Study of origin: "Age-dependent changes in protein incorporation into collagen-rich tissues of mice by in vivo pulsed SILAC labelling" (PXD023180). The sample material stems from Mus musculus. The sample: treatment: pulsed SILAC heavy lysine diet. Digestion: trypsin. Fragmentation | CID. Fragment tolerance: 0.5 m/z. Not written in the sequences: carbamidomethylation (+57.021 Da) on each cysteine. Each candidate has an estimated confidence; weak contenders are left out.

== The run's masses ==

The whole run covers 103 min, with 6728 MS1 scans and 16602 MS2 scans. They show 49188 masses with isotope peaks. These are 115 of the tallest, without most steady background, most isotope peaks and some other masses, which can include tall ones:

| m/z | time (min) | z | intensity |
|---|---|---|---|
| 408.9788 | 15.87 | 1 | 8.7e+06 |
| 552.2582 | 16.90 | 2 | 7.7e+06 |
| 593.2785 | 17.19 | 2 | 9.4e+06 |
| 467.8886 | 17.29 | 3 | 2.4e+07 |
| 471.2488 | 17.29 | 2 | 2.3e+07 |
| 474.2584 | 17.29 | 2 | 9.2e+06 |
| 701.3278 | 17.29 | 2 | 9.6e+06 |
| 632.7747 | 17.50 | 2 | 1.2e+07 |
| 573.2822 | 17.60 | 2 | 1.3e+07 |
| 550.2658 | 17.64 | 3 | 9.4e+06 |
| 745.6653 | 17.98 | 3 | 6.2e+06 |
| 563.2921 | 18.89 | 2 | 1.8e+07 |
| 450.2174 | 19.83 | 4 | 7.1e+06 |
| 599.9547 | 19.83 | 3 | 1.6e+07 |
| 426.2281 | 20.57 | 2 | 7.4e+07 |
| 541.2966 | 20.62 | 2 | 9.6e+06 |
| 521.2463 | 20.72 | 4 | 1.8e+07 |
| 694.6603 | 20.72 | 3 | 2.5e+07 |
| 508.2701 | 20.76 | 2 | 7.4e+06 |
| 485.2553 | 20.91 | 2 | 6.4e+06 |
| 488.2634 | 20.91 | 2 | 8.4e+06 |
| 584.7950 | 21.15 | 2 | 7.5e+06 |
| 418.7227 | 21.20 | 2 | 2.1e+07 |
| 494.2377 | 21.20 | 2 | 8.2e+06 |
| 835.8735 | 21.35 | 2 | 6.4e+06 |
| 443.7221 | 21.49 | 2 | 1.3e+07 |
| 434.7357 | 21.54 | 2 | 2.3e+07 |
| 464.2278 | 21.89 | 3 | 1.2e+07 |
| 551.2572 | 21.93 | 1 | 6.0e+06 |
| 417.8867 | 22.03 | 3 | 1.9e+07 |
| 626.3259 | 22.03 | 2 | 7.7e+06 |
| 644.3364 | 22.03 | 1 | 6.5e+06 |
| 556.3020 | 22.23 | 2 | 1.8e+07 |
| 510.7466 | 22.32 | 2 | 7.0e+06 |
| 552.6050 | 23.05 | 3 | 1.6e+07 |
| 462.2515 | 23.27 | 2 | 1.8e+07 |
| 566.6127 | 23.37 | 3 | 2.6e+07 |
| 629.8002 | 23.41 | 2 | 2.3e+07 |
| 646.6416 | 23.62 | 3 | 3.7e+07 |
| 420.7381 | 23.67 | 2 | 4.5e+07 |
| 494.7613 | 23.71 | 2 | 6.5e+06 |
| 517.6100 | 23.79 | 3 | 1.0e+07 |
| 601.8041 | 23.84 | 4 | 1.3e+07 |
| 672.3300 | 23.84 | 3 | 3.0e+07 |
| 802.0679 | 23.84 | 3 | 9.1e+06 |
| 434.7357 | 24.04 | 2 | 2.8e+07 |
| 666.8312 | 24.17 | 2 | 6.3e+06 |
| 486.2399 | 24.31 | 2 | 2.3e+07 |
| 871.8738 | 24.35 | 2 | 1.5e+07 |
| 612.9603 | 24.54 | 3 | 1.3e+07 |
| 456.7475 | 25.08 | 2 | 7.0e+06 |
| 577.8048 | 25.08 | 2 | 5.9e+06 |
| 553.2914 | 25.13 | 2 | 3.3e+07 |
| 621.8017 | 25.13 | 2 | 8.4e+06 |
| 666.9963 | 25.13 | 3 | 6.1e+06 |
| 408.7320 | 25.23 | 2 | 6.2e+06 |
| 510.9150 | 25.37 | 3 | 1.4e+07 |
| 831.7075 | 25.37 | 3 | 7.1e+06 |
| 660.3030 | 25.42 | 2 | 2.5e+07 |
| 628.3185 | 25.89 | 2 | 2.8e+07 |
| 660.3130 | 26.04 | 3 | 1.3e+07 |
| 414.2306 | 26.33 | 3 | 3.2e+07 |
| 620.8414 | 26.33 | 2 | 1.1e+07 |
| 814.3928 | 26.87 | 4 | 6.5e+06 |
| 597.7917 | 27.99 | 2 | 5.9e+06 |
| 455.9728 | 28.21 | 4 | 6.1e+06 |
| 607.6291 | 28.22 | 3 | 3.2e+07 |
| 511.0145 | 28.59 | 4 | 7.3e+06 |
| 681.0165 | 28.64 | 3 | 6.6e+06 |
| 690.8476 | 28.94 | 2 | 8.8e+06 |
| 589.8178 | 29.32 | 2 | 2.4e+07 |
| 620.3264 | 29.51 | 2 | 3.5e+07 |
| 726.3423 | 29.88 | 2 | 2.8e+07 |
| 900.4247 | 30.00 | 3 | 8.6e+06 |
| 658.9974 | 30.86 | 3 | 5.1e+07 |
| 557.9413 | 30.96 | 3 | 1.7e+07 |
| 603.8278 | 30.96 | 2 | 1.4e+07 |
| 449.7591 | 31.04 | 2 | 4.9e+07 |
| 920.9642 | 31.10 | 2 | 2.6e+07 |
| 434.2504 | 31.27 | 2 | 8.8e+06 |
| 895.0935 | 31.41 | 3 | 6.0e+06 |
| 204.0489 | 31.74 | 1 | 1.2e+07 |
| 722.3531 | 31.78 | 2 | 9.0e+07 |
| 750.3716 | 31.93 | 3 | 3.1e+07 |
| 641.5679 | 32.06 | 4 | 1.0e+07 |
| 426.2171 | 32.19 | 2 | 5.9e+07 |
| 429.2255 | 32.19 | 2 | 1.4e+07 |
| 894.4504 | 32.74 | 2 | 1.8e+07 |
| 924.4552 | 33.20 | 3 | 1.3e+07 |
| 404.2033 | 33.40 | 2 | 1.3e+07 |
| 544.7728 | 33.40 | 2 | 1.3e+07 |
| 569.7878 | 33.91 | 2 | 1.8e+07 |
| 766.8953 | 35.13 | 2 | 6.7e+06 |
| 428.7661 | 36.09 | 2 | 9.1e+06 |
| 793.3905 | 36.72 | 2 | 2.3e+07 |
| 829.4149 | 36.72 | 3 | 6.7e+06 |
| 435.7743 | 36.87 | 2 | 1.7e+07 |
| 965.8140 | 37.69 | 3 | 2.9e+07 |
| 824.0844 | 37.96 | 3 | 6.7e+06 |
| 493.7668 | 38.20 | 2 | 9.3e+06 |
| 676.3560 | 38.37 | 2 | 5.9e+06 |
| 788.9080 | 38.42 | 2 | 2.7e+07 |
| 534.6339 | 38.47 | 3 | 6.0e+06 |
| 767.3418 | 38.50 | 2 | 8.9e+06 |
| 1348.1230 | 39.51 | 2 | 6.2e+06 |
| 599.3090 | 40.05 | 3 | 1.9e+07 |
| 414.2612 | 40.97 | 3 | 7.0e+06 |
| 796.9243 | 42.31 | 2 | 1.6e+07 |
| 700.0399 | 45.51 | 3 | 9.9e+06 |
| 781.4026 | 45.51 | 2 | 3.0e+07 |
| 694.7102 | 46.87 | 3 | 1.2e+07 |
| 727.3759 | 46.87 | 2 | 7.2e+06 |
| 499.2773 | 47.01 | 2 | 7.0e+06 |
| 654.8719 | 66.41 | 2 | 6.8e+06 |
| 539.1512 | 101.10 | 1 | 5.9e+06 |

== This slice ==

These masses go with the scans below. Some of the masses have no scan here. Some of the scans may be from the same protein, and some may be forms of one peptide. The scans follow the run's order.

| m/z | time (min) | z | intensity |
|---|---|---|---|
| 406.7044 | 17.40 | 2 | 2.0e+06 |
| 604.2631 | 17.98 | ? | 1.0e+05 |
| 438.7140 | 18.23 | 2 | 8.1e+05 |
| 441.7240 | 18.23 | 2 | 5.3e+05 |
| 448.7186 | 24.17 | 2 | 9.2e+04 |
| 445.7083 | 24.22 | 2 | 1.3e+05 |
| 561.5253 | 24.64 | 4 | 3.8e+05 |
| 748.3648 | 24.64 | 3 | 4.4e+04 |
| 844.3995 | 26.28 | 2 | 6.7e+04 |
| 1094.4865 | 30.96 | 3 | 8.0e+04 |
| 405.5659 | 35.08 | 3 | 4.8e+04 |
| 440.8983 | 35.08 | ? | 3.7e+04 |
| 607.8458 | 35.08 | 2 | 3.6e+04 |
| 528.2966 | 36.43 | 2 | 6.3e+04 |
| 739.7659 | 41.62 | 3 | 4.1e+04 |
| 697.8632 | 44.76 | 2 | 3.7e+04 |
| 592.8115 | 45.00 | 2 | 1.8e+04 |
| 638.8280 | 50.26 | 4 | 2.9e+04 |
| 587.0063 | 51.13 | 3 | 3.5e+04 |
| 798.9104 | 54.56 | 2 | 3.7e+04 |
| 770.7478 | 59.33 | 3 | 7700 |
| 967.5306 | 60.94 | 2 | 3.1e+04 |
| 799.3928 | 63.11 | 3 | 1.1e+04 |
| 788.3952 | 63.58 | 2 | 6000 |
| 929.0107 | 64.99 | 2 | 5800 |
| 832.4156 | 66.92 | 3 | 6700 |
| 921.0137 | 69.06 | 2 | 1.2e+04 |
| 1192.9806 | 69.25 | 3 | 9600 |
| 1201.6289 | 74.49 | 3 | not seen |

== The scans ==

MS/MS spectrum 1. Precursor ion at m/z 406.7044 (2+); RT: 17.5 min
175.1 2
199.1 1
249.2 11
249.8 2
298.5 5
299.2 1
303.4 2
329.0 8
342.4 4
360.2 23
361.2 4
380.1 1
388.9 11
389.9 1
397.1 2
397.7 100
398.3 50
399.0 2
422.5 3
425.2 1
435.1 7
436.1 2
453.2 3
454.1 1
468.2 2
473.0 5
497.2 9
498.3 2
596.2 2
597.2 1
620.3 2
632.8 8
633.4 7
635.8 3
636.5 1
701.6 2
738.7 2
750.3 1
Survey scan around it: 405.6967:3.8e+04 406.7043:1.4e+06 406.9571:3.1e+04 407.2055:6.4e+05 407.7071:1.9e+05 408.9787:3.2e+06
Ion assignments: {"y1": 175.1, "y3": 360.2, "y4": 497.2, "y4^2": 249.2, "b4": 453.2, "b4-H2O": 435.1, "precursor-H2O^2": 397.7, "y3 isotope": 361.2, "b4-H2O isotope": 436.1, "y4 isotope": 498.3}
Suggested sequence: ESVHGQR (almost certain, 99%)
Protein: Filaggrin family member 2 (Flg2, A0AAA9WWH7)

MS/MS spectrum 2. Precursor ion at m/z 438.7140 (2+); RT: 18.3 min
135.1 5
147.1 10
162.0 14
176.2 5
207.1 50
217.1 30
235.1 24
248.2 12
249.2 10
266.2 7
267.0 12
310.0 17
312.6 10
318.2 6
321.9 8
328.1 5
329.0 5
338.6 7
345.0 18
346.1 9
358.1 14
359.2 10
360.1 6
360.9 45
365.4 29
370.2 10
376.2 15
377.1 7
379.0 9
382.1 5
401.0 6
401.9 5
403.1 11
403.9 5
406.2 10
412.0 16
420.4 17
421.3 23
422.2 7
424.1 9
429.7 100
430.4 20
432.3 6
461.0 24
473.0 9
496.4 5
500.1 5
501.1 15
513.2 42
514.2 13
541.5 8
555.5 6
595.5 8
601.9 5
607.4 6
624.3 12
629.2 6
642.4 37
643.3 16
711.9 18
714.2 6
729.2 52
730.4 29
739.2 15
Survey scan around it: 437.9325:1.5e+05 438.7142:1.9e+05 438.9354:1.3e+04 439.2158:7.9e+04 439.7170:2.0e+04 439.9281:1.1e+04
Ion assignments: {"y1": 147.1, "y2": 248.2, "y3": 376.2, "y4": 513.2, "y5": 642.4, "y5^2": 321.9, "y6": 729.2, "y6^2": 365.4, "b2": 235.1, "b4": 501.1, "b5": 629.2, "y3-H2O": 358.1, "y5-H2O": 624.3, "b2-H2O": 217.1, "a2": 207.1, "precursor-H2O^2": 429.7, "y4 isotope": 514.2, "y5 isotope": 643.3}
Suggested sequence: FSEHQTK (almost certain, 99%)
Protein: Collagen alpha-3(VI) chain (Col6a3, E9PWQ3)

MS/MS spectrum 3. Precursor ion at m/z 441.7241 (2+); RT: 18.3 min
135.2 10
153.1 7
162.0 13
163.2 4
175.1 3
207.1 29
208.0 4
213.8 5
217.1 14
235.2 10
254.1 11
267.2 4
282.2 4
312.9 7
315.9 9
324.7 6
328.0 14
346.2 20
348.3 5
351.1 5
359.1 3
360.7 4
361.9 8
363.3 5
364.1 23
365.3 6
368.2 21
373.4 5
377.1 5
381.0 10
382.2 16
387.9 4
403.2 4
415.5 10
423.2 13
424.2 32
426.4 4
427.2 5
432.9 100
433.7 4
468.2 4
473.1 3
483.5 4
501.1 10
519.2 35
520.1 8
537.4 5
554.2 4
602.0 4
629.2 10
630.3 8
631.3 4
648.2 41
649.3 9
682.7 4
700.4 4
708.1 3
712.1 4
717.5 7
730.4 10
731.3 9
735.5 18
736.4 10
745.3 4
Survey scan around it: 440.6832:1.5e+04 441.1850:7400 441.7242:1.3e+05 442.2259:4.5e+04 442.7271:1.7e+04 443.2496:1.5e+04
Compared with scan 2, the neutral mass is about 6.02 Da heavier. Recurring here: that scan's b2, b4 and b5. Shifted by that mass: that scan's y1 to 153.1, y2 to 254.1, y3 to 382.2, y4 to 519.2, y5 to 648.2.
Ion assignments: {"y1": 153.1, "y2": 254.1, "y3": 382.2, "y4": 519.2, "y5": 648.2, "y6": 735.5, "y6^2": 368.2, "b2": 235.2, "b3": 364.1, "b4": 501.1, "b5": 629.2, "b6": 730.4, "y1-H2O": 135.2, "b2-H2O": 217.1, "b3-H2O": 346.2, "a2": 207.1, "precursor-H2O^2": 432.9, "y4 isotope": 520.1, "y5 isotope": 649.3, "y6 isotope": 736.4}
Suggested sequence: FSEHQTK[Label:13C(6)] (almost certain, 99%)
Protein: Collagen alpha-3(VI) chain (Col6a3, E9PWQ3)

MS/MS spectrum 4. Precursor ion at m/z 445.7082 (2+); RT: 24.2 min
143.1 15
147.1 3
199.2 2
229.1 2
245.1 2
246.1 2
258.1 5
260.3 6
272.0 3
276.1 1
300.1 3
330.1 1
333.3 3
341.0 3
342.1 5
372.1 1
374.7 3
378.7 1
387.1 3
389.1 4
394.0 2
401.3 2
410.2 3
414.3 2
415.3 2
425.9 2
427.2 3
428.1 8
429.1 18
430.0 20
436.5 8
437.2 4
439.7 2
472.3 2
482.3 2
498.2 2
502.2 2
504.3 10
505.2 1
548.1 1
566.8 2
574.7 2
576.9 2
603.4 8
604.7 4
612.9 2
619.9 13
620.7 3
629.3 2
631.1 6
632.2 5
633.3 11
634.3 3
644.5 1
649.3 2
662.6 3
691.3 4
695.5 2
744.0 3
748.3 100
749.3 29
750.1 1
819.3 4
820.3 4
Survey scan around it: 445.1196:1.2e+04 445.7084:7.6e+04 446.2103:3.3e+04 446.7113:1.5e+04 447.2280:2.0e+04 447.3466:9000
Ion assignments: {"y1": 147.1, "y2": 260.3, "y3": 389.1, "y4": 504.3, "y5": 633.3, "y6": 748.3, "y6^2": 374.7, "y7": 819.3, "y7^2": 410.2, "b2": 143.1, "b3": 258.1, "b4": 387.1, "b6": 631.1, "y4 isotope": 505.2, "y5 isotope": 634.3, "y6 isotope": 749.3}
Suggested sequence: AADEDELK (almost certain, 99%)
Protein: Collagen alpha-3(VI) chain (Col6a3, E9PWQ3)

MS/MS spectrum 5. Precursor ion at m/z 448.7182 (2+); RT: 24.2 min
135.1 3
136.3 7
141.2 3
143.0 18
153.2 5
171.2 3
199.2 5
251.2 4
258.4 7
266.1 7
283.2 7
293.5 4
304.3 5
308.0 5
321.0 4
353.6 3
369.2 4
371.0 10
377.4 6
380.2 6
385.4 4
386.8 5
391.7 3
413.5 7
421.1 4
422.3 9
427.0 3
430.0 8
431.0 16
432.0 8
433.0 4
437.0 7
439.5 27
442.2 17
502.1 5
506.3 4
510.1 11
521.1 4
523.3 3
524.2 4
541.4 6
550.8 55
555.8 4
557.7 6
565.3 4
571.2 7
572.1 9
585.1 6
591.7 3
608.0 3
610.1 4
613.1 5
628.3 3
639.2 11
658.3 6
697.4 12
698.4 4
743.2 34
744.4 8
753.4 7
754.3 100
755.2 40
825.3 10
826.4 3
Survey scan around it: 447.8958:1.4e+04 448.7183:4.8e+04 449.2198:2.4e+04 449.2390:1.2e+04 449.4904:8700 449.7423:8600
Compared with scan 4, the neutral mass is about 6.02 Da heavier. Recurring here: that scan's b2. Shifted by that mass: that scan's y2 to 266.1, y4 to 510.1, y5 to 639.2, y6 to 754.3, y7 to 825.3.
Ion assignments: {"y2": 266.1, "y4": 510.1, "y5": 639.2, "y6": 754.3, "y7": 825.3, "b2": 143.0, "b5": 502.1, "y1-H2O": 135.1, "b6-H2O": 613.1, "precursor-H2O^2": 439.5, "y6 isotope": 755.2, "y7 isotope": 826.4}
Suggested sequence: AADEDELK[Label:13C(6)] (almost certain, 99%)
Protein: Collagen alpha-3(VI) chain (Col6a3, E9PWQ3)

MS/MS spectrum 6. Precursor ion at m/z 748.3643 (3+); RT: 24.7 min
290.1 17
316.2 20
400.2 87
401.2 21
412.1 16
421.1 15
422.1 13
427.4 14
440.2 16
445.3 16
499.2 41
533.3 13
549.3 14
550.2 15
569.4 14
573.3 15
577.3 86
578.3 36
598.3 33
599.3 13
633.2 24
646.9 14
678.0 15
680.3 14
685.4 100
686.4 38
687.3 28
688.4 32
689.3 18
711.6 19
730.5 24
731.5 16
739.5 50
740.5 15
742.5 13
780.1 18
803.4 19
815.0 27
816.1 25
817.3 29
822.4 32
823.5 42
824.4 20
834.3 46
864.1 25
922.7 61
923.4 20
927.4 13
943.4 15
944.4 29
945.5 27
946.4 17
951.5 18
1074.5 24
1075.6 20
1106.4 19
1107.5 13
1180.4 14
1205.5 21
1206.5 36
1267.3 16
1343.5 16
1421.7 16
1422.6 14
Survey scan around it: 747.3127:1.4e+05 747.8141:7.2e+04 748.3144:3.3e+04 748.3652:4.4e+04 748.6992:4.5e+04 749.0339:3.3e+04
Ion assignments: {"y3": 400.2, "y4": 499.2, "y5": 598.3, "y6": 685.4, "y7": 822.4, "y8": 951.5, "y10^2": 569.4, "y15^2": 834.3, "b4": 440.2, "b5": 577.3, "b7": 803.4, "b10": 1106.4, "b12^2": 646.9, "b13": 1421.7, "b14^2": 780.1, "b15^2": 823.5, "b17^2": 922.7, "b11-H2O^2": 573.3, "b16-H2O^2": 864.1, "a5 or b15^3": 549.3, "precursor-H2O^3": 742.5, "y3 isotope": 401.2, "b5 isotope": 578.3, "y5 isotope": 599.3, "y6 isotope": 686.4, "b10 isotope": 1107.5, "b13 isotope": 1422.6}
Suggested sequence: RSPVHPESSEGEEHSVVPQR (almost certain, 99%)
Protein: Filaggrin family member 2 (Flg2, A0AAA9WWH7)

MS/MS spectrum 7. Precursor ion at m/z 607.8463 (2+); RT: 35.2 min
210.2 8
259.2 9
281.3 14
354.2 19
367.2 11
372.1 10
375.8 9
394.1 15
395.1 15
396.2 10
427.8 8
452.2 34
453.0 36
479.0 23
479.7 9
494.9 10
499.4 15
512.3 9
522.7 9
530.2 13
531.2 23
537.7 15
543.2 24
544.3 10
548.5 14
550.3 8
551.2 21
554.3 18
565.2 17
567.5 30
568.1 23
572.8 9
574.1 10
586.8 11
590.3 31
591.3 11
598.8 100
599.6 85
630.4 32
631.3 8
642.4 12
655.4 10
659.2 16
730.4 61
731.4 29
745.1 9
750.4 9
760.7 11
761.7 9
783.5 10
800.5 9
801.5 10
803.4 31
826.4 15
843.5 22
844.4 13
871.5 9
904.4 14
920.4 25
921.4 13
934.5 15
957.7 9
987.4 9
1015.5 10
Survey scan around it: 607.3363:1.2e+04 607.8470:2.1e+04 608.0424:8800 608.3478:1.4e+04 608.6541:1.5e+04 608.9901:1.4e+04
Ion assignments: {"y2": 210.2, "y3": 281.3, "y4": 394.1, "y5": 531.2, "y6": 659.2, "y7": 730.4, "y8": 843.5, "y9^2": 479.0, "y10^2": 543.2, "b3": 372.1, "b8": 934.5, "y8-NH3": 826.4, "b3-H2O": 354.2, "b7-H2O": 803.4, "b9-H2O": 987.4, "precursor-H2O^2": 598.8, "y7 isotope": 731.4, "y8 isotope": 844.4}
Suggested sequence: EELLAQHLAGK[Label:13C(6)] (almost certain, 99%)
Protein: Epiplakin (Eppk1, Q8R0W0)

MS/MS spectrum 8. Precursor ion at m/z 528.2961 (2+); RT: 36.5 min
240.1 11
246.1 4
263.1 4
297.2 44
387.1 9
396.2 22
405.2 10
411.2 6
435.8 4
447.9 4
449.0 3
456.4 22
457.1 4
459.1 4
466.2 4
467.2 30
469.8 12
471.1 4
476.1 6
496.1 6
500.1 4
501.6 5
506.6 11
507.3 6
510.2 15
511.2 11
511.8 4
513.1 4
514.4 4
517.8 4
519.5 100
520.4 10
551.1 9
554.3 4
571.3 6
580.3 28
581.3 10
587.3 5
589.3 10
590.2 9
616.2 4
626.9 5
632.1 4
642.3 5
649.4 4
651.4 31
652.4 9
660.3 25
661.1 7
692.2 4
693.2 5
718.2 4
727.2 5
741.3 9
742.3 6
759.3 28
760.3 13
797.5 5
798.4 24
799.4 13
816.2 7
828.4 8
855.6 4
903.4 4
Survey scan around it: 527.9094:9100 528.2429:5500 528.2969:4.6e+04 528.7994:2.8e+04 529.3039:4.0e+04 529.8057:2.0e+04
Ion assignments: {"y3": 297.2, "y4": 396.2, "y5": 467.2, "y6": 580.3, "y7": 651.4, "y9^2": 456.4, "b4": 405.2, "b5": 476.1, "b6": 589.3, "b7": 660.3, "b8": 759.3, "b10": 903.4, "b4-H2O": 387.1, "b6-H2O": 571.3, "b7-H2O": 642.3, "b8-H2O": 741.3, "b3-H2O or y2": 240.1, "y8 or b9-H2O": 798.4, "precursor-H2O^2": 519.5, "y6 isotope": 581.3, "y7 isotope": 652.4, "b7 isotope": 661.1, "b8 isotope": 760.3}
Suggested sequence: GSIM[Oxidation]ALAVGSK[Label:13C(6)] (almost certain, 99%)
Protein: Collagen alpha-3(VI) chain (Col6a3, E9PWQ3)

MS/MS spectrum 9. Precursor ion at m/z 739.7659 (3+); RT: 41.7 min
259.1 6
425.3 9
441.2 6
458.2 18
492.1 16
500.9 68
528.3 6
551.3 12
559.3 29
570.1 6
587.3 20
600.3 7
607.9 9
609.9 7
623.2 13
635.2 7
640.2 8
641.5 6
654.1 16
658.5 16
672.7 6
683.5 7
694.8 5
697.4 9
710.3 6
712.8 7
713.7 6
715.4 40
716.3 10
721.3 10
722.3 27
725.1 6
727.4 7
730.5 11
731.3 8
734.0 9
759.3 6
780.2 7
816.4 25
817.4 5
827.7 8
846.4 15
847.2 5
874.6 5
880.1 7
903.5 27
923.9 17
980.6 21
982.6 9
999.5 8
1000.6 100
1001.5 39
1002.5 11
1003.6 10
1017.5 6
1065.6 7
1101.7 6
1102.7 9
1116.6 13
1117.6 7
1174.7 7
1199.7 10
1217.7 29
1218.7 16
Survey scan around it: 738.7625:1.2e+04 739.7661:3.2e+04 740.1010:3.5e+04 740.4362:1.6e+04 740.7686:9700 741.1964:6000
Ion assignments: {"y6": 587.3, "y7": 658.5, "y8": 715.4, "y10": 903.5, "y11": 1000.6, "y11^2": 500.9, "y12": 1101.7, "y12^2": 551.3, "y13^2": 607.9, "y15^2": 712.8, "y18^2": 880.1, "y19^2": 923.9, "y20^2": 980.6, "y20^3": 654.1, "b2": 259.1, "b10": 1116.6, "b10^2": 559.3, "b11": 1217.7, "y8-H2O": 697.4, "y11-H2O": 982.6, "y17-H2O^2": 827.7, "b4-H2O": 441.2, "b11-H2O^2": 600.3, "y9 or b16^2": 816.4, "precursor-H2O^3": 734.0, "y8 isotope": 716.3, "y11 isotope": 1001.5, "b10 isotope": 1117.6, "b11 isotope": 1218.7}
Suggested sequence: EELSSLK[Label:13C(6)]PILTPSTGAGVGSK[Label:13C(6)]K[Label:13C(6)] (almost certain, 99%)
Protein: Collagen alpha-3(VI) chain (Col6a3, E9PWQ3)

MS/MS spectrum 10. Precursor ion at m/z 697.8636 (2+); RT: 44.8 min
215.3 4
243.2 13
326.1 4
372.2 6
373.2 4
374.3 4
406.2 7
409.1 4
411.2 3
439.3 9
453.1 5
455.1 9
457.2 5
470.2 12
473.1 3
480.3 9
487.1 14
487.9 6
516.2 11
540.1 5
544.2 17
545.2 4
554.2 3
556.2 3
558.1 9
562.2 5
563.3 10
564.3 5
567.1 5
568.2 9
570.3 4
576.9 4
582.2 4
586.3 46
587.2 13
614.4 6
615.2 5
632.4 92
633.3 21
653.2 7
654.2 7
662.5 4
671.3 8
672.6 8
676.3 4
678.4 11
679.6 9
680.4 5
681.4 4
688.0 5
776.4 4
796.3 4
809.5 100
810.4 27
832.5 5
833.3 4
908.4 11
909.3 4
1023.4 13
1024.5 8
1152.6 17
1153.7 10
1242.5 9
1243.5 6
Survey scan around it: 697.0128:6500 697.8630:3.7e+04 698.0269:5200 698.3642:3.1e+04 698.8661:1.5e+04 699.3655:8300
Ion assignments: {"y4": 470.2, "y7": 809.5, "y8": 908.4, "y8^2": 455.1, "y9": 1023.4, "y10": 1152.6, "y10^2": 576.9, "b2": 243.2, "b3": 372.2, "b4": 487.1, "b5": 586.3, "b7": 796.3, "b11": 1242.5, "y5-NH3": 582.2, "y6-H2O": 678.4, "y11-H2O^2": 632.4, "b5-H2O": 568.2, "a2": 215.3, "a5": 558.1, "a6": 671.3, "b4 isotope": 487.9, "b5 isotope": 587.2, "y7 isotope": 810.4, "y8 isotope": 909.3, "y9 isotope": 1024.5, "y10 isotope": 1153.7, "b11 isotope": 1243.5}
Suggested sequence: LEEDVLPEM[Oxidation]GIK[Label:13C(6)] (almost certain, 98%)
Protein: Serine (or cysteine) peptidase inhibitor, clade A, member 3K (Serpina3k, A0A0R4J0I1)

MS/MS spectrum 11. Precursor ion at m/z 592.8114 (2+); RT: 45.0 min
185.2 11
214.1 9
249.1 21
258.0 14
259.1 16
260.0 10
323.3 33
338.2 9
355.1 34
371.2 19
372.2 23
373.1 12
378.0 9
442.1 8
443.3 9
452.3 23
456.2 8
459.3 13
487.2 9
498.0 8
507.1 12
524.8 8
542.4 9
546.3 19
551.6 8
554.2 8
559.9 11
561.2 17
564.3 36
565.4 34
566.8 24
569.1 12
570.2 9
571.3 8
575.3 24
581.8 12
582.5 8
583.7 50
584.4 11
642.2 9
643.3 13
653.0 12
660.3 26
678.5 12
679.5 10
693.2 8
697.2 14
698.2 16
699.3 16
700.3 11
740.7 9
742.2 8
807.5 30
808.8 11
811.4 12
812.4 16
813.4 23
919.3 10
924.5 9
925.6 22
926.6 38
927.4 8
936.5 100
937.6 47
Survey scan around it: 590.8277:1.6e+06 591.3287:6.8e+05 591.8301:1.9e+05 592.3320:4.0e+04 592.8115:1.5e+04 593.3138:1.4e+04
Ion assignments: {"y3": 323.3, "y4": 452.3, "y5": 565.4, "y6": 678.5, "y7": 807.5, "y8": 936.5, "y9^2": 542.4, "b2": 249.1, "b3": 378.0, "b4": 507.1, "b8": 919.3, "precursor-H2O^2": 583.7, "y8 isotope": 937.6}
Suggested sequence: TM[Oxidation]EEILEGLK[Label:13C(6)] (almost certain, 99%)
Protein: Serine (or cysteine) peptidase inhibitor, clade A, member 3K (Serpina3k, A0A0R4J0I1)

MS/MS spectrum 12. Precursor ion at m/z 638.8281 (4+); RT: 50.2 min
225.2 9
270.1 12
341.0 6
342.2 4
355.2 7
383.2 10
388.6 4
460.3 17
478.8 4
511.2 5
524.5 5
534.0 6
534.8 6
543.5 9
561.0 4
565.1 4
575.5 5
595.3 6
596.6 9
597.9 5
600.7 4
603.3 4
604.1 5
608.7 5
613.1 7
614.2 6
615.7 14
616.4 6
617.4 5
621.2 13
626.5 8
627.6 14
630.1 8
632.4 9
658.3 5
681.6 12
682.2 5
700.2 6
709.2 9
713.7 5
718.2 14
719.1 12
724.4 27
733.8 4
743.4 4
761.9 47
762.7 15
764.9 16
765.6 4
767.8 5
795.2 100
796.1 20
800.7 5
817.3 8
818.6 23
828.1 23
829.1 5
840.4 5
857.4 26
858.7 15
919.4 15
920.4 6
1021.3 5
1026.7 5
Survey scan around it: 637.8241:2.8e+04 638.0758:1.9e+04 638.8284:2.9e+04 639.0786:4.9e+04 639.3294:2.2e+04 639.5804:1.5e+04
Ion assignments: {"y5": 595.3, "y6": 709.2, "y8": 919.4, "y8^2": 460.3, "y16^3": 632.4, "y17^2": 1021.3, "y17^3": 681.6, "y19^3": 761.9, "y21^3": 818.6, "b3": 270.1, "b4": 383.2, "b5": 511.2, "b6": 658.3, "b14^2": 817.3, "y8 isotope": 920.4}
Suggested sequence: VAVIQFSEDSK[Label:13C(6)]M[Oxidation]EFPLNAHFSK[Label:13C(6)] (almost certain, 99%)
Protein: Collagen alpha-3(VI) chain (Col6a3, E9PWQ3)

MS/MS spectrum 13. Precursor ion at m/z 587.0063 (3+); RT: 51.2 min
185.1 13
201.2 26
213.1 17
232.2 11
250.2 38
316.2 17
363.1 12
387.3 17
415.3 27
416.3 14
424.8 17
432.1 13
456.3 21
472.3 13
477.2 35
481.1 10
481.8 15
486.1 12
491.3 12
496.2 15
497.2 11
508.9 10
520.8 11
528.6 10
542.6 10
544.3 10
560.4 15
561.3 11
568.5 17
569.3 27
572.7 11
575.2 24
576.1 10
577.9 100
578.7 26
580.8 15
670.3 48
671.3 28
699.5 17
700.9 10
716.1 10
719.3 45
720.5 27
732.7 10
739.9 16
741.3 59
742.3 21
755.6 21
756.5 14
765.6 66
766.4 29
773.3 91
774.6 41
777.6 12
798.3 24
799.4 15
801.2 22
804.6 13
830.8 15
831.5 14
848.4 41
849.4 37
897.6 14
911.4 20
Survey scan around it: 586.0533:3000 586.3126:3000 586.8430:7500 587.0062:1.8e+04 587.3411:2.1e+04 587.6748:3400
Ion assignments: {"y2": 250.2, "y3": 363.1, "y4": 477.2, "y6": 719.3, "y7": 848.4, "y7^2": 424.8, "y8^2": 481.1, "b4": 496.2, "b6": 670.3, "b7": 798.3, "b8": 911.4, "b8^2": 456.3, "b9^2": 520.8, "b13^2": 755.6, "b6 isotope": 671.3, "y6 isotope": 720.5, "b7 isotope": 799.4}
Suggested sequence: K[Label:13C(6)]TLFSSQIEELNLPK[Label:13C(6)] (almost certain, 99%)
Protein: Serine (or cysteine) peptidase inhibitor, clade A, member 3K (Serpina3k, A0A0R4J0I1)

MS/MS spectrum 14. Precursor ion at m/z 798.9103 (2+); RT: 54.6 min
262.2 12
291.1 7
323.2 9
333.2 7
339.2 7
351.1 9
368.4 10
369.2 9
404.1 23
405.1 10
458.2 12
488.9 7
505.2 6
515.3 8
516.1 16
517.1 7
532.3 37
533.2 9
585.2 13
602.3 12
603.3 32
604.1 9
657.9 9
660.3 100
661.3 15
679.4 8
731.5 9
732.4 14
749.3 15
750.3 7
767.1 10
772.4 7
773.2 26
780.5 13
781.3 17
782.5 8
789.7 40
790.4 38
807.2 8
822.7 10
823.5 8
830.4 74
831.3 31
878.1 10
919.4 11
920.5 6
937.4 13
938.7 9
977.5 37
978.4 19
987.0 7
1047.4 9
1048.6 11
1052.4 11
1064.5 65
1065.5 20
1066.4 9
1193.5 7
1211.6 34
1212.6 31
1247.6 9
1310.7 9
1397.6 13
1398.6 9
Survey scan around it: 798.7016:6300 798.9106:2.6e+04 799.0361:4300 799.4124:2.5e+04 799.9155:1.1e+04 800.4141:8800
Ion assignments: {"y2": 262.2, "y3": 333.2, "y4": 404.1, "y5": 532.3, "y6": 603.3, "y7": 660.3, "y9": 830.4, "y10": 977.5, "y11": 1064.5, "y12": 1211.6, "y13": 1310.7, "y14": 1397.6, "b5": 533.2, "b9": 937.4, "y6-H2O": 585.2, "b5-NH3": 516.1, "b6-H2O": 602.3, "b7-H2O": 749.3, "b8-NH3": 807.2, "b9-H2O": 919.4, "b11-NH3": 1048.6, "b13-NH3": 1247.6, "a5": 505.2, "b11-H2O or y11-NH3": 1047.4, "precursor-H2O^2": 789.7, "b5-NH3 isotope": 517.1, "y7 isotope": 661.3, "y9 isotope": 831.3, "y10 isotope": 978.4, "y12 isotope": 1212.6, "y14 isotope": 1398.6}
Suggested sequence: QASVFSFGLGAQAASR (almost certain, 99%)
Protein: Collagen alpha-3(VI) chain (Col6a3, E9PWQ3)

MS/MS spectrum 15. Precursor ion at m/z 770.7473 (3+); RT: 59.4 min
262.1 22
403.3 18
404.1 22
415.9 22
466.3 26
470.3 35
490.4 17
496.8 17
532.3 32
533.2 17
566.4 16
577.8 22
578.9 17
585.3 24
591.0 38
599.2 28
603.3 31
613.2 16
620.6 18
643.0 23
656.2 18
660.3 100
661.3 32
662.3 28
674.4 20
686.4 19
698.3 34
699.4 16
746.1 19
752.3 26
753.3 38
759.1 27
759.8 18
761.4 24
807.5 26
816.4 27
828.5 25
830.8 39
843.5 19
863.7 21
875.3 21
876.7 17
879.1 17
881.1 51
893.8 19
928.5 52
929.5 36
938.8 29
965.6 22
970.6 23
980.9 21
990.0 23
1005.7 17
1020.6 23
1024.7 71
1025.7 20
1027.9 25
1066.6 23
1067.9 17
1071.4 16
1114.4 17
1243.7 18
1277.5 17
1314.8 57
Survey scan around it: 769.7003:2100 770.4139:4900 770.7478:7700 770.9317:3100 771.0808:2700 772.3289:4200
Ion assignments: {"y2": 262.1, "y4": 404.1, "y5": 532.3, "y6": 603.3, "y7": 660.3, "y9^2": 415.9, "y13^2": 656.2, "b21^2": 1024.7, "b22^2": 1067.9, "b16-H2O^2": 816.4, "b6 or y6-H2O": 585.3, "y7 isotope": 661.3}
Suggested sequence: DSVVALKQASVFSFGLGAQAASR at M+1 (almost certain, 99%)
Protein: Collagen alpha-3(VI) chain (Col6a3, E9PWQ3)

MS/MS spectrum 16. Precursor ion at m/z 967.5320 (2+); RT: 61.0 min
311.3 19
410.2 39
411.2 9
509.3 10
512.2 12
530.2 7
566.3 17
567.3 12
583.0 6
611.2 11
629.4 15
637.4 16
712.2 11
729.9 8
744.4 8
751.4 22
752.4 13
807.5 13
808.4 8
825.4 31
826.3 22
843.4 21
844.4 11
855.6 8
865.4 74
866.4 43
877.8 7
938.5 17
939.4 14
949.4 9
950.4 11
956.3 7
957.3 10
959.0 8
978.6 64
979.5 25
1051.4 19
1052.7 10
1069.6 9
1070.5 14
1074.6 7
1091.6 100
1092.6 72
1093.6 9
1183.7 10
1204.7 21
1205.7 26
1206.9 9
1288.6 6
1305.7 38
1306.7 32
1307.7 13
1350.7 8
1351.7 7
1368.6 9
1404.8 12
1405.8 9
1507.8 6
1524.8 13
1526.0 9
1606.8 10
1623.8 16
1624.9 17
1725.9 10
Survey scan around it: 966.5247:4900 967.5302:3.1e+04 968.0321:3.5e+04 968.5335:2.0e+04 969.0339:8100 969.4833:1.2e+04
Ion assignments: {"y3": 311.3, "y4": 410.2, "y5": 509.3, "y6": 566.3, "y7": 637.4, "y8": 751.4, "y9": 865.4, "y10": 978.6, "y11": 1091.6, "y12": 1204.7, "y13": 1305.7, "y14": 1404.8, "b5": 530.2, "b6": 629.4, "b8": 843.4, "b9": 956.3, "b10": 1069.6, "b11": 1183.7, "b13": 1368.6, "b15": 1524.8, "b16": 1623.8, "y11-NH3": 1074.6, "y13-NH3": 1288.6, "b5-H2O": 512.2, "b6-H2O": 611.2, "b7-H2O": 712.2, "b8-H2O": 825.4, "b9-H2O": 938.5, "b10-H2O": 1051.4, "b13-H2O": 1350.7, "b15-NH3": 1507.8, "b16-NH3": 1606.8, "y4 isotope": 411.2, "y8 isotope": 752.4, "b8 isotope": 844.4, "y9 isotope": 866.4, "y10 isotope": 979.5, "y11 isotope": 1092.6, "y13 isotope": 1306.7, "y14 isotope": 1405.8, "b15 isotope": 1526.0, "b16 isotope": 1624.9}
Suggested sequence: EEVGDVTILINNAGVVTGK[Label:13C(6)] (almost certain, 99%)
Protein: Short-chain dehydrogenase/reductase family 16C member 6 (Sdr16c6, Q05A13)

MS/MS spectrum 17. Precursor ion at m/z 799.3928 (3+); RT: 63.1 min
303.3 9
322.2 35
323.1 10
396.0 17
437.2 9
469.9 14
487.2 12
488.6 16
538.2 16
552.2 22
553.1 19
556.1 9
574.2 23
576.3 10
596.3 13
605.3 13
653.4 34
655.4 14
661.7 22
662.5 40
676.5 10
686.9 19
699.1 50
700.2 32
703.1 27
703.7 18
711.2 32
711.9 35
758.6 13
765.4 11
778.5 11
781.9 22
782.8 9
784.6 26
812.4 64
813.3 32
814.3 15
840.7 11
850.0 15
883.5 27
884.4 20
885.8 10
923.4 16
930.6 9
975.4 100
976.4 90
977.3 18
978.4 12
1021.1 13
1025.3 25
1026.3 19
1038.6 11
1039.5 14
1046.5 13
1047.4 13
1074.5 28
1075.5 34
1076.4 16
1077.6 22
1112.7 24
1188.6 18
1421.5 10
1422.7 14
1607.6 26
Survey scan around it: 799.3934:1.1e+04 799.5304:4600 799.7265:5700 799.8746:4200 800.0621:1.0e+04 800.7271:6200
Ion assignments: {"y2": 322.2, "y3": 437.2, "y4": 552.2, "y5": 699.1, "y6": 812.4, "y7": 975.4, "y8": 1074.5, "b9": 1025.3, "b11^2": 605.3, "b12^2": 661.7, "b13": 1421.5, "b13^2": 711.2, "b16^2": 923.4, "b11-H2O^2": 596.3, "a8": 883.5, "y6 isotope": 813.3, "b9 isotope": 1026.3}
Suggested sequence: AELEHIAFNPSLVYLM[Oxidation]DDFR (almost certain, 99%)
Protein: Collagen alpha-3(VI) chain (Col6a3, E9PWQ3)

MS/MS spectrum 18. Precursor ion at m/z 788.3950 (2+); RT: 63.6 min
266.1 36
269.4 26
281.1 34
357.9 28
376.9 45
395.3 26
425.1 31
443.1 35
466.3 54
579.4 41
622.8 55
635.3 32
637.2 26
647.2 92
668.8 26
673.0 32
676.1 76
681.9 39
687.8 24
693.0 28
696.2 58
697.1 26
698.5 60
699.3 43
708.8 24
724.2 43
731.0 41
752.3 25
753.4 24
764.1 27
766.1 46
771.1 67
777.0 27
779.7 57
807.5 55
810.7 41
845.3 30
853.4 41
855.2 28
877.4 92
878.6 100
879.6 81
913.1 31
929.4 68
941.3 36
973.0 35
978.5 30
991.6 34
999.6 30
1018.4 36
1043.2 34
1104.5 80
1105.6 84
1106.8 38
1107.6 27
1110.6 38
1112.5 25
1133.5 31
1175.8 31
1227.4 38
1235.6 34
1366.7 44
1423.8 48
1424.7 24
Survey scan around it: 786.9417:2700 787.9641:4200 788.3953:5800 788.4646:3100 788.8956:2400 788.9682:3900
Ion assignments: {"y3": 281.1, "y6": 635.3, "y8": 929.4, "y10": 1133.5, "y13^2": 731.0, "b4": 443.1, "b6": 647.2, "b8": 941.3, "b12": 1366.7, "b13": 1423.8, "precursor-H2O^2": 779.7, "b13 isotope": 1424.7}
Suggested sequence: DPETGFYMLQLAGK[Label:13C(6)] (almost certain, 99%)
Protein: Epiplakin (Eppk1, Q8R0W0)

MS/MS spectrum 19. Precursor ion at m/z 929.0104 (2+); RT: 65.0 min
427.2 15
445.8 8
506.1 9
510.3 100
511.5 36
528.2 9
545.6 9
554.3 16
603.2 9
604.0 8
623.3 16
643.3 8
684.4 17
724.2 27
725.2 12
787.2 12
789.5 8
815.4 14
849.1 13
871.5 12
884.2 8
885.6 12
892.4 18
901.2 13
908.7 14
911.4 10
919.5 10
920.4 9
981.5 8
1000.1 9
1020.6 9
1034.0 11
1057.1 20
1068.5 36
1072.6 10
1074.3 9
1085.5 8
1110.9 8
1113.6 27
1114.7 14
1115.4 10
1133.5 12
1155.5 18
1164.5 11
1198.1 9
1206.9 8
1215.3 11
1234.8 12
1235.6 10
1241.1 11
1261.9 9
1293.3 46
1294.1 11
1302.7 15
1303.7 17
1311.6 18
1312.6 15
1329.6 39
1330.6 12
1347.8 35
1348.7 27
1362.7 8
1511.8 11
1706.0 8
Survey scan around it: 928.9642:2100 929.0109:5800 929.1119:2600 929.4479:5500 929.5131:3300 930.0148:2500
Ion assignments: {"y4": 510.3, "y5": 623.3, "y9": 981.5, "y10": 1068.5, "y11": 1155.5, "y12": 1302.7, "b4": 427.2, "b7": 789.5, "b10": 1020.6, "b11": 1133.5, "b13": 1347.8, "b6-H2O": 684.4, "b13-H2O": 1329.6, "b13 isotope": 1348.7}
Suggested sequence: ELLAQFSSGSLTLPM[Oxidation]LK[Label:13C(6)] (more likely than not, 70%) or ELLAQFSSGSLTLP[Oxidation]MLK[Label:13C(6)] (less likely, 25%)
Protein: Epiplakin (Eppk1, Q8R0W0)

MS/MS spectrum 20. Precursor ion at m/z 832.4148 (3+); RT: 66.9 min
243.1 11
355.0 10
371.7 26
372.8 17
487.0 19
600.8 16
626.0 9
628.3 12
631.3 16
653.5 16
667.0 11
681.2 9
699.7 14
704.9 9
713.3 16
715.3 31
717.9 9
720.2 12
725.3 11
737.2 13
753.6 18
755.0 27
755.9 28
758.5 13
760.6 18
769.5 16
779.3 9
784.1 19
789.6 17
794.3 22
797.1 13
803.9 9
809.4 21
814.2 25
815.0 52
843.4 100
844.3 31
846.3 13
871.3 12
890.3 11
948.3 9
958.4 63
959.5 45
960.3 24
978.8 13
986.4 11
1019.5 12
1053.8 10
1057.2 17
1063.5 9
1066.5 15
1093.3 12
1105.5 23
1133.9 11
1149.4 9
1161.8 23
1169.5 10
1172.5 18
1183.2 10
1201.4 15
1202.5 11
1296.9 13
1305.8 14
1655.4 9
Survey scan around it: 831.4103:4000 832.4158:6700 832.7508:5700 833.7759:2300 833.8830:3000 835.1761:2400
Ion assignments: {"y5": 631.3, "y7": 843.4, "y8": 958.4, "y10^2": 600.8, "y13^2": 779.3, "b7": 809.4, "b13^2": 769.5, "b20^2": 1172.5, "y7 isotope": 844.3, "y8 isotope": 959.5}
Suggested sequence: AFK[Label:13C(6)]DIDIEDLEELDPDFIM[Oxidation]AK[Label:13C(6)] (highly likely, 90%) or AFK[Label:13C(6)]DIDIEDLEELDP[Oxidation]DFIMAK[Label:13C(6)] (less likely, 10%)
Protein: Eukaryotic translation initiation factor 3 subunit A (Eif3a, P23116)

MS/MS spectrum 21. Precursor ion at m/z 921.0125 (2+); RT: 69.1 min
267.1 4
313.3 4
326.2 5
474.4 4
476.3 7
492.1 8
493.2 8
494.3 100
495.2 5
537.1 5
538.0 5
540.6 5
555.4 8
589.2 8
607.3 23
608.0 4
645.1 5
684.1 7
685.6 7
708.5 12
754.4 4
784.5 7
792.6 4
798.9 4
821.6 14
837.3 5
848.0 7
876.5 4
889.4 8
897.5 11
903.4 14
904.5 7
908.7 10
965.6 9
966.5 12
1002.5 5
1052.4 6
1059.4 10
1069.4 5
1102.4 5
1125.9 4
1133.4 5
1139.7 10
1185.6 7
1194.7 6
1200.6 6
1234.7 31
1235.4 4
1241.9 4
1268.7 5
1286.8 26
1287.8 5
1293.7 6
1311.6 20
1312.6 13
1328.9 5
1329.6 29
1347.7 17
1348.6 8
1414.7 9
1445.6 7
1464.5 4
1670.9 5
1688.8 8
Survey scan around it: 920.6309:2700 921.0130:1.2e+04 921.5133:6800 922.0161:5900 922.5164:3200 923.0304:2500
Ion assignments: {"y4": 494.3, "y5": 607.3, "y6": 708.5, "y7": 821.6, "y8": 908.7, "y9": 965.6, "y11": 1139.7, "y12": 1286.8, "y13": 1414.7, "b5": 555.4, "b8": 876.5, "b11": 1133.4, "b12": 1234.7, "b13": 1347.7, "b16": 1688.8, "y4-H2O": 476.3, "y5-H2O": 589.2, "y12-H2O": 1268.7, "b10-H2O": 1002.5, "b13-H2O": 1329.6, "b16-H2O": 1670.9, "y4 isotope": 495.2, "y12 isotope": 1287.8, "b13 isotope": 1348.6}
Suggested sequence: ELLAQFSSGSLTLPMLK[Label:13C(6)] (almost certain, 99%)
Protein: Epiplakin (Eppk1, Q8R0W0)

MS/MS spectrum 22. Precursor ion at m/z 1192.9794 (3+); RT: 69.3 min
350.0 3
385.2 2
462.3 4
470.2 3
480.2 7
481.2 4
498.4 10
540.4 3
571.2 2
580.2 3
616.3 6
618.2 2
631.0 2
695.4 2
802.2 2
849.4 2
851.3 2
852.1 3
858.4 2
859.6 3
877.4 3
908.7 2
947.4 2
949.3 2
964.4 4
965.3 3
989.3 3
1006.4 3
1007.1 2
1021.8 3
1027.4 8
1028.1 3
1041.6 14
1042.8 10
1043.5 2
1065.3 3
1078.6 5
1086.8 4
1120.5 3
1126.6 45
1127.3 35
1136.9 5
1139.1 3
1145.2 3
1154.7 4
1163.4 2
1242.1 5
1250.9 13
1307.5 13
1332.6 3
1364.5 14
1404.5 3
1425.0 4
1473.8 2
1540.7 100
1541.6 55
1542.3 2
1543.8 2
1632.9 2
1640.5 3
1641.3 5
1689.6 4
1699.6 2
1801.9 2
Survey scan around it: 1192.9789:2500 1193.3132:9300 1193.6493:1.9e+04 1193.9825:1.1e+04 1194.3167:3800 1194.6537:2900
Ion assignments: {"y5": 616.3, "y9": 1041.6, "y16^2": 849.4, "y23^2": 1250.9, "y24^2": 1307.5, "y28^2": 1540.7, "y28^3": 1027.4, "y30^2": 1640.5, "y31^3": 1126.6, "b4": 385.2, "b5": 498.4, "b8": 851.3, "b9": 964.4, "b22^2": 1154.7, "y9 isotope": 1042.8}
Suggested sequence: SLPSLPQQLIQPLTTYVSGGVQEVPLSQPESKR (highly likely, 90%)
Protein: Collagen alpha-3(VI) chain (Col6a3, E9PWQ3)

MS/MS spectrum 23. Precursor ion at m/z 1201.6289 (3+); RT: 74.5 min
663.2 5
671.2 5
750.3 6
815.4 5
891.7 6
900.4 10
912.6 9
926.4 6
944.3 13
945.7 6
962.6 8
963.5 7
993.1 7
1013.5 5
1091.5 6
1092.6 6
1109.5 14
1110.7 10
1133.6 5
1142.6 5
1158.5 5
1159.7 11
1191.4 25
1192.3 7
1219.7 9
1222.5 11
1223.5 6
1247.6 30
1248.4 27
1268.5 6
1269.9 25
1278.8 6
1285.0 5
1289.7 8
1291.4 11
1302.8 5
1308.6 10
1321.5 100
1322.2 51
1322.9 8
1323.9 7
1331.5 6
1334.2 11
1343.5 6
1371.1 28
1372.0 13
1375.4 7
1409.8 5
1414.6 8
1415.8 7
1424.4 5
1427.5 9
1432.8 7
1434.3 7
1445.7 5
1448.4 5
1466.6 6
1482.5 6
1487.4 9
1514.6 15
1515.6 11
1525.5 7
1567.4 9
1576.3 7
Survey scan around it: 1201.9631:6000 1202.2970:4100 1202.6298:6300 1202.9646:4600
Ion assignments: {"y8": 900.4, "y9": 1013.5, "y21^2": 1191.4, "y22^2": 1247.6, "y23^2": 1321.5, "y24^2": 1371.1, "y25^2": 1427.5, "y27^2": 1514.6, "b6": 663.2, "b7": 750.3, "b9": 962.6, "b10": 1109.5, "b11": 1222.5, "b9-H2O": 944.3, "b10 isotope": 1110.7, "b11 isotope": 1223.5}
Suggested sequence: EIAFDSSLVFIPAEFRPAPLQNM[Oxidation]LPSLM[Oxidation]APLR (highly likely, 90%)
Protein: Collagen alpha-3(VI) chain (Col6a3, E9PWQ3)

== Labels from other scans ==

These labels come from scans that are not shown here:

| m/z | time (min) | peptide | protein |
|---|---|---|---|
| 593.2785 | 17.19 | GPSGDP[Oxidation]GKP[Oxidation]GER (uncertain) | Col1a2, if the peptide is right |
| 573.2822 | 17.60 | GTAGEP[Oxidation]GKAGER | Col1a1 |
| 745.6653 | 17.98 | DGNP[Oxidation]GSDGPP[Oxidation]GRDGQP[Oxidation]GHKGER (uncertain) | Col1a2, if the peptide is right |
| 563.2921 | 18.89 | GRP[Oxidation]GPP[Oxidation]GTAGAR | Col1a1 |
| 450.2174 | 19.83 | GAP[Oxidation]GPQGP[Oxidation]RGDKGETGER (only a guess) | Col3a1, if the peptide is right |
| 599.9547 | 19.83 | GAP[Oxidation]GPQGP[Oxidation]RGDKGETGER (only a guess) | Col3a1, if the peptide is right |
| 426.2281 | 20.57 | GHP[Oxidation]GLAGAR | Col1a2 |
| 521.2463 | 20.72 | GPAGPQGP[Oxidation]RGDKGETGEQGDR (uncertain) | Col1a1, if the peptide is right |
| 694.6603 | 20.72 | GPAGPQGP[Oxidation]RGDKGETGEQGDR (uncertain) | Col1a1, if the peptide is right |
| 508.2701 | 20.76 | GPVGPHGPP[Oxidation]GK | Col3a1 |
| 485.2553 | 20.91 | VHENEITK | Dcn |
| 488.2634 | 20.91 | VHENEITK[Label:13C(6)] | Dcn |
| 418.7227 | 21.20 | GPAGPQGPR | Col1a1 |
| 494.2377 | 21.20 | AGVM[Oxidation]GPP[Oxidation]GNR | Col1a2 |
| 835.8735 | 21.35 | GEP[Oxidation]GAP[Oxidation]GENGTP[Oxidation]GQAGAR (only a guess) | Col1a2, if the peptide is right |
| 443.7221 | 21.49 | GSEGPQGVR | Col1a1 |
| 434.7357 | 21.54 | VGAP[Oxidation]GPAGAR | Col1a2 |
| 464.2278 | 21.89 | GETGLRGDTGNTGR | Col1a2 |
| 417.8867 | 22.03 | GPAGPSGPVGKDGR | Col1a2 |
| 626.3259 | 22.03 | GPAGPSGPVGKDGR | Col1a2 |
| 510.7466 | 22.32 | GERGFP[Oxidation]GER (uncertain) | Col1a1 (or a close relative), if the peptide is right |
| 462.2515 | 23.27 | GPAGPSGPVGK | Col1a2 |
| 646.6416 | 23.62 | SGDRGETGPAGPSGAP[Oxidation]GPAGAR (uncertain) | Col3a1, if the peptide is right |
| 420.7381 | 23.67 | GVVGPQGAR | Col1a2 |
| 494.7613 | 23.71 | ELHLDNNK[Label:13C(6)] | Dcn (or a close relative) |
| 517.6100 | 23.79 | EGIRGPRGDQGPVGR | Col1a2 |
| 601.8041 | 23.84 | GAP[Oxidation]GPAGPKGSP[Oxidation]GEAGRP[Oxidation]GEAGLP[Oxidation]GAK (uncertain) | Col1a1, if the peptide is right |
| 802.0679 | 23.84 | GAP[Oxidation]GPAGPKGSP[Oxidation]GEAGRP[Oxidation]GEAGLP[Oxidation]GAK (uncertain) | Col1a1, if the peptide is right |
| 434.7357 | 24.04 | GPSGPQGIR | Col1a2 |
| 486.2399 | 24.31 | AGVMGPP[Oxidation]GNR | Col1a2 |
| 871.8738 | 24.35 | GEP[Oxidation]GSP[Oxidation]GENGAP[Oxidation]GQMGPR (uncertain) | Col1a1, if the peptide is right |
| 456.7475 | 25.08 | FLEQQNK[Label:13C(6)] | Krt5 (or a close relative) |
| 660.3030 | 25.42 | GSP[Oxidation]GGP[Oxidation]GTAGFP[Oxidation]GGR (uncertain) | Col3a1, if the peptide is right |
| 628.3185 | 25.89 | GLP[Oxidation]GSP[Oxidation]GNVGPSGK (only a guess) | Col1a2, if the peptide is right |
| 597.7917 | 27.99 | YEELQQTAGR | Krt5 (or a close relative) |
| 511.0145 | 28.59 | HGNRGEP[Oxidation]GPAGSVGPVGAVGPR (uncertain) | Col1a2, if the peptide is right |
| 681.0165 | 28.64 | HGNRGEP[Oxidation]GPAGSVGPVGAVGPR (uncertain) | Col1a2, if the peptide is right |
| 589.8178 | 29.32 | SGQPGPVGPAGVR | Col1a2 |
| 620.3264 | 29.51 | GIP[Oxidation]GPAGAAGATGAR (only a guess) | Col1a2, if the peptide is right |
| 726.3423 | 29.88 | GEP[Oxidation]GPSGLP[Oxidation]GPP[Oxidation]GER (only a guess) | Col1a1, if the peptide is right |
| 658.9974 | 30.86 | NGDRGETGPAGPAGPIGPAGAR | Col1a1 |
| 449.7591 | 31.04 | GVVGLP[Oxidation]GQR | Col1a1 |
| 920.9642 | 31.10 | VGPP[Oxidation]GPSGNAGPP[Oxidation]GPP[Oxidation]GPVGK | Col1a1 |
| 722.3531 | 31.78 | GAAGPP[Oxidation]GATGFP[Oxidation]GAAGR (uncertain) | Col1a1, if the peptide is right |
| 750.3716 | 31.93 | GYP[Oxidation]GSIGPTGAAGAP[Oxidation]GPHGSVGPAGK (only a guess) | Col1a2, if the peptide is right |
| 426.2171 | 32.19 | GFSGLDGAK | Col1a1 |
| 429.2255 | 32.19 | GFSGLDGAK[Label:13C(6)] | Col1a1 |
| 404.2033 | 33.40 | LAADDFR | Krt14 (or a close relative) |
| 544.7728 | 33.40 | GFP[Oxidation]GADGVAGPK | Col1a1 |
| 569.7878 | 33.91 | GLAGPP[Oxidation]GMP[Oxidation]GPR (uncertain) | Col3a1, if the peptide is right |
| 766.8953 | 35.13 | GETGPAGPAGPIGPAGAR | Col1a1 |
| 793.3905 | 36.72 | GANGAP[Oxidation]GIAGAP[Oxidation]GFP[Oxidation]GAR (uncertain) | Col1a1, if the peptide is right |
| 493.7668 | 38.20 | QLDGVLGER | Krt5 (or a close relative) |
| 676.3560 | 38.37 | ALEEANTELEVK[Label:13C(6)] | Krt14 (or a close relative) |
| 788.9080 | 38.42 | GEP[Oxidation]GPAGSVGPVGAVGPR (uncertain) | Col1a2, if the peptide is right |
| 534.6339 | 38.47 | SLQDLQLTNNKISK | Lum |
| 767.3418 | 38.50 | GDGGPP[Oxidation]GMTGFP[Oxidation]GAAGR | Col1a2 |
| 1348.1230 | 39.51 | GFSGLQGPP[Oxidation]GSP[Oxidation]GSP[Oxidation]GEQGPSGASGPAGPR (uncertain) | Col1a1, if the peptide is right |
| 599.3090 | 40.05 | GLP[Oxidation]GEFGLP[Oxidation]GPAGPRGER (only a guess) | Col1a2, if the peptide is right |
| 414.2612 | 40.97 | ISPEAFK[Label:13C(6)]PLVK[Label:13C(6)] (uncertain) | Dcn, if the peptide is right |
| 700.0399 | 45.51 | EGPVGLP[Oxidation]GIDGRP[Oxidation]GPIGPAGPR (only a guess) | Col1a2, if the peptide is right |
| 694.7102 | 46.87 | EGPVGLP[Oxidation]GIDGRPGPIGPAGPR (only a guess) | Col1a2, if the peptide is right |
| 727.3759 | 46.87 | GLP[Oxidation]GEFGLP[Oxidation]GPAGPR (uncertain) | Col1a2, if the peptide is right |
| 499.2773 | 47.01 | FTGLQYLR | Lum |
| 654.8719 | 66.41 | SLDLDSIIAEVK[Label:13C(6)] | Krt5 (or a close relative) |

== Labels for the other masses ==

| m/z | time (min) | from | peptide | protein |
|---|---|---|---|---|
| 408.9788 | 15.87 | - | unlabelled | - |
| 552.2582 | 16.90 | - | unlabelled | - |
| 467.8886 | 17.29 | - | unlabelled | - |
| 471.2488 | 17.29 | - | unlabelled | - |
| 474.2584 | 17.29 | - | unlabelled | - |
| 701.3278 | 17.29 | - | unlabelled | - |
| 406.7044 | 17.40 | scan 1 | ESVHGQR | Flg2 |
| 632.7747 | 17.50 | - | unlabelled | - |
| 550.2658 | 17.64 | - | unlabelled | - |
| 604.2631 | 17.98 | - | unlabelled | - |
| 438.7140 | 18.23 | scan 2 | FSEHQTK | Col6a3 |
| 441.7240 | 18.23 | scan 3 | FSEHQTK[Label:13C(6)] | Col6a3 |
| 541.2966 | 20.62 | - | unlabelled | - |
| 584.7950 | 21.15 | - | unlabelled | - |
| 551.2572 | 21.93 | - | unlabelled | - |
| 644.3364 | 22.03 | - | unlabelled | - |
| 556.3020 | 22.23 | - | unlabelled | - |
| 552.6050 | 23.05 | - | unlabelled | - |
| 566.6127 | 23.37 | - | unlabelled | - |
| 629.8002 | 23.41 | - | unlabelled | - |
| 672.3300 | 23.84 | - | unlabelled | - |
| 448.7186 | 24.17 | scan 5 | AADEDELK[Label:13C(6)] | Col6a3 |
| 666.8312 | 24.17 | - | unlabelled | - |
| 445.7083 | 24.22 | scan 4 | AADEDELK | Col6a3 |
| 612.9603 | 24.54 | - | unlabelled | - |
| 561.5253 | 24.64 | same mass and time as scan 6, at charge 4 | RSPVHPESSEGEEHSVVPQR | Flg2 |
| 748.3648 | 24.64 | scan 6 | RSPVHPESSEGEEHSVVPQR | Flg2 |
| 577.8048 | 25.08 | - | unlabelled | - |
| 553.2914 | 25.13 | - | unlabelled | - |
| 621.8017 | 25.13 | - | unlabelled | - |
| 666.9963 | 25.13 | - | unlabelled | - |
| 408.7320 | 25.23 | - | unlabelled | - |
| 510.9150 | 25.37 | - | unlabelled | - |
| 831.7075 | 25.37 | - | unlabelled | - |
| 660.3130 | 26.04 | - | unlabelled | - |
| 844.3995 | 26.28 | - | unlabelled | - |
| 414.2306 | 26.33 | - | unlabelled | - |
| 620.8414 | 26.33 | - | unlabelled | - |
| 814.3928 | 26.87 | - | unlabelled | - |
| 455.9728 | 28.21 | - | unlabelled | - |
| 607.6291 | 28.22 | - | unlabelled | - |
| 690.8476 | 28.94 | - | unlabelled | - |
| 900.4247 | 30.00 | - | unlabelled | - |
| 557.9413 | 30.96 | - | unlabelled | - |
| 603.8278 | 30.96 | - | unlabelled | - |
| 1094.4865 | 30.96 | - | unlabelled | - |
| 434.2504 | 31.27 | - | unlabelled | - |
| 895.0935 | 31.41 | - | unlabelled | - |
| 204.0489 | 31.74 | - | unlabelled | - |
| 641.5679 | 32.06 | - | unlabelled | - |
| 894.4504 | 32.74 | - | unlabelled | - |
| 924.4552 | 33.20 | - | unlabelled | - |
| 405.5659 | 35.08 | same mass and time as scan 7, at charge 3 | EELLAQHLAGK[Label:13C(6)] | Eppk1 |
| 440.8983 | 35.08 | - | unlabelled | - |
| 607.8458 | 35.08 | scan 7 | EELLAQHLAGK[Label:13C(6)] | Eppk1 |
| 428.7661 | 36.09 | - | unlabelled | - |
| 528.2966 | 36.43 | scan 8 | GSIM[Oxidation]ALAVGSK[Label:13C(6)] | Col6a3 |
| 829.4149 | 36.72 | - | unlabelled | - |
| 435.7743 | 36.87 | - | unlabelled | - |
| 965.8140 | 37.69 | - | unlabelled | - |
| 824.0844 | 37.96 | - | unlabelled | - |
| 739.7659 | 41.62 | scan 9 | EELSSLK[Label:13C(6)]PILTPSTGAGVGSK[Label:13C(6)]K[Label:13C(6)] | Col6a3 |
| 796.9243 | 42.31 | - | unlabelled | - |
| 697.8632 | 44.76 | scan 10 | LEEDVLPEM[Oxidation]GIK[Label:13C(6)] | Serpina3k |
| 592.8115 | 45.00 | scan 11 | TM[Oxidation]EEILEGLK[Label:13C(6)] | Serpina3k |
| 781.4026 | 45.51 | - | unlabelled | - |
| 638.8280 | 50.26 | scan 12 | VAVIQFSEDSK[Label:13C(6)]M[Oxidation]EFPLNAHFSK[Label:13C(6)] | Col6a3 |
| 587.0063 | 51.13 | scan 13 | K[Label:13C(6)]TLFSSQIEELNLPK[Label:13C(6)] | Serpina3k |
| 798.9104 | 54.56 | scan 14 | QASVFSFGLGAQAASR | Col6a3 |
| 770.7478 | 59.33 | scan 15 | DSVVALKQASVFSFGLGAQAASR at M+1 | Col6a3 |
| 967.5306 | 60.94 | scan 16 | EEVGDVTILINNAGVVTGK[Label:13C(6)] | Sdr16c6 |
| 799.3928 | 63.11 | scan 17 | AELEHIAFNPSLVYLM[Oxidation]DDFR | Col6a3 |
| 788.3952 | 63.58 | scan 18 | DPETGFYMLQLAGK[Label:13C(6)] | Eppk1 |
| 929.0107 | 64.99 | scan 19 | ELLAQFSSGSLTLPM[Oxidation]LK[Label:13C(6)] (site uncertain) | Eppk1 |
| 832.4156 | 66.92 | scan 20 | AFK[Label:13C(6)]DIDIEDLEELDPDFIM[Oxidation]AK[Label:13C(6)] (site uncertain) | Eif3a |
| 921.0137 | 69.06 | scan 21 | ELLAQFSSGSLTLPMLK[Label:13C(6)] | Eppk1 |
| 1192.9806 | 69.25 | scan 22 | SLPSLPQQLIQPLTTYVSGGVQEVPLSQPESKR | Col6a3 |
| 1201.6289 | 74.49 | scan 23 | EIAFDSSLVFIPAEFRPAPLQNM[Oxidation]LPSLM[Oxidation]APLR | Col6a3 |
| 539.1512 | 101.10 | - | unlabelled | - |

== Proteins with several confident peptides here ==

- Scans 1 and 6: 2 peptides of Filaggrin family member 2 (Flg2, A0AAA9WWH7). These scans cover residues 1055-1061 and 1093-1112 of its 6708 residues.
- Scans 2, 3, 4, 5, 8, 9, 12, 14, 15, 17, 22 and 23: 10 peptides of Collagen alpha-3(VI) chain (Col6a3, E9PWQ3). These scans cover residues 363-385, 574-624, 783-835, 889-895, 1208-1229 and 1268-1289 of its 3284 residues.
- Scans 7, 18, 19 and 21: 3 peptides of Epiplakin (Eppk1, Q8R0W0). These scans cover residues 2415-2428, 2552-2568 and 2661-2671 of its 6548 residues.
- Scans 10, 11 and 13: 3 peptides of Serine (or cysteine) peptidase inhibitor, clade A, member 3K (Serpina3k, A0A0R4J0I1). These scans cover residues 94-103, 300-314 and 323-334 of its 418 residues.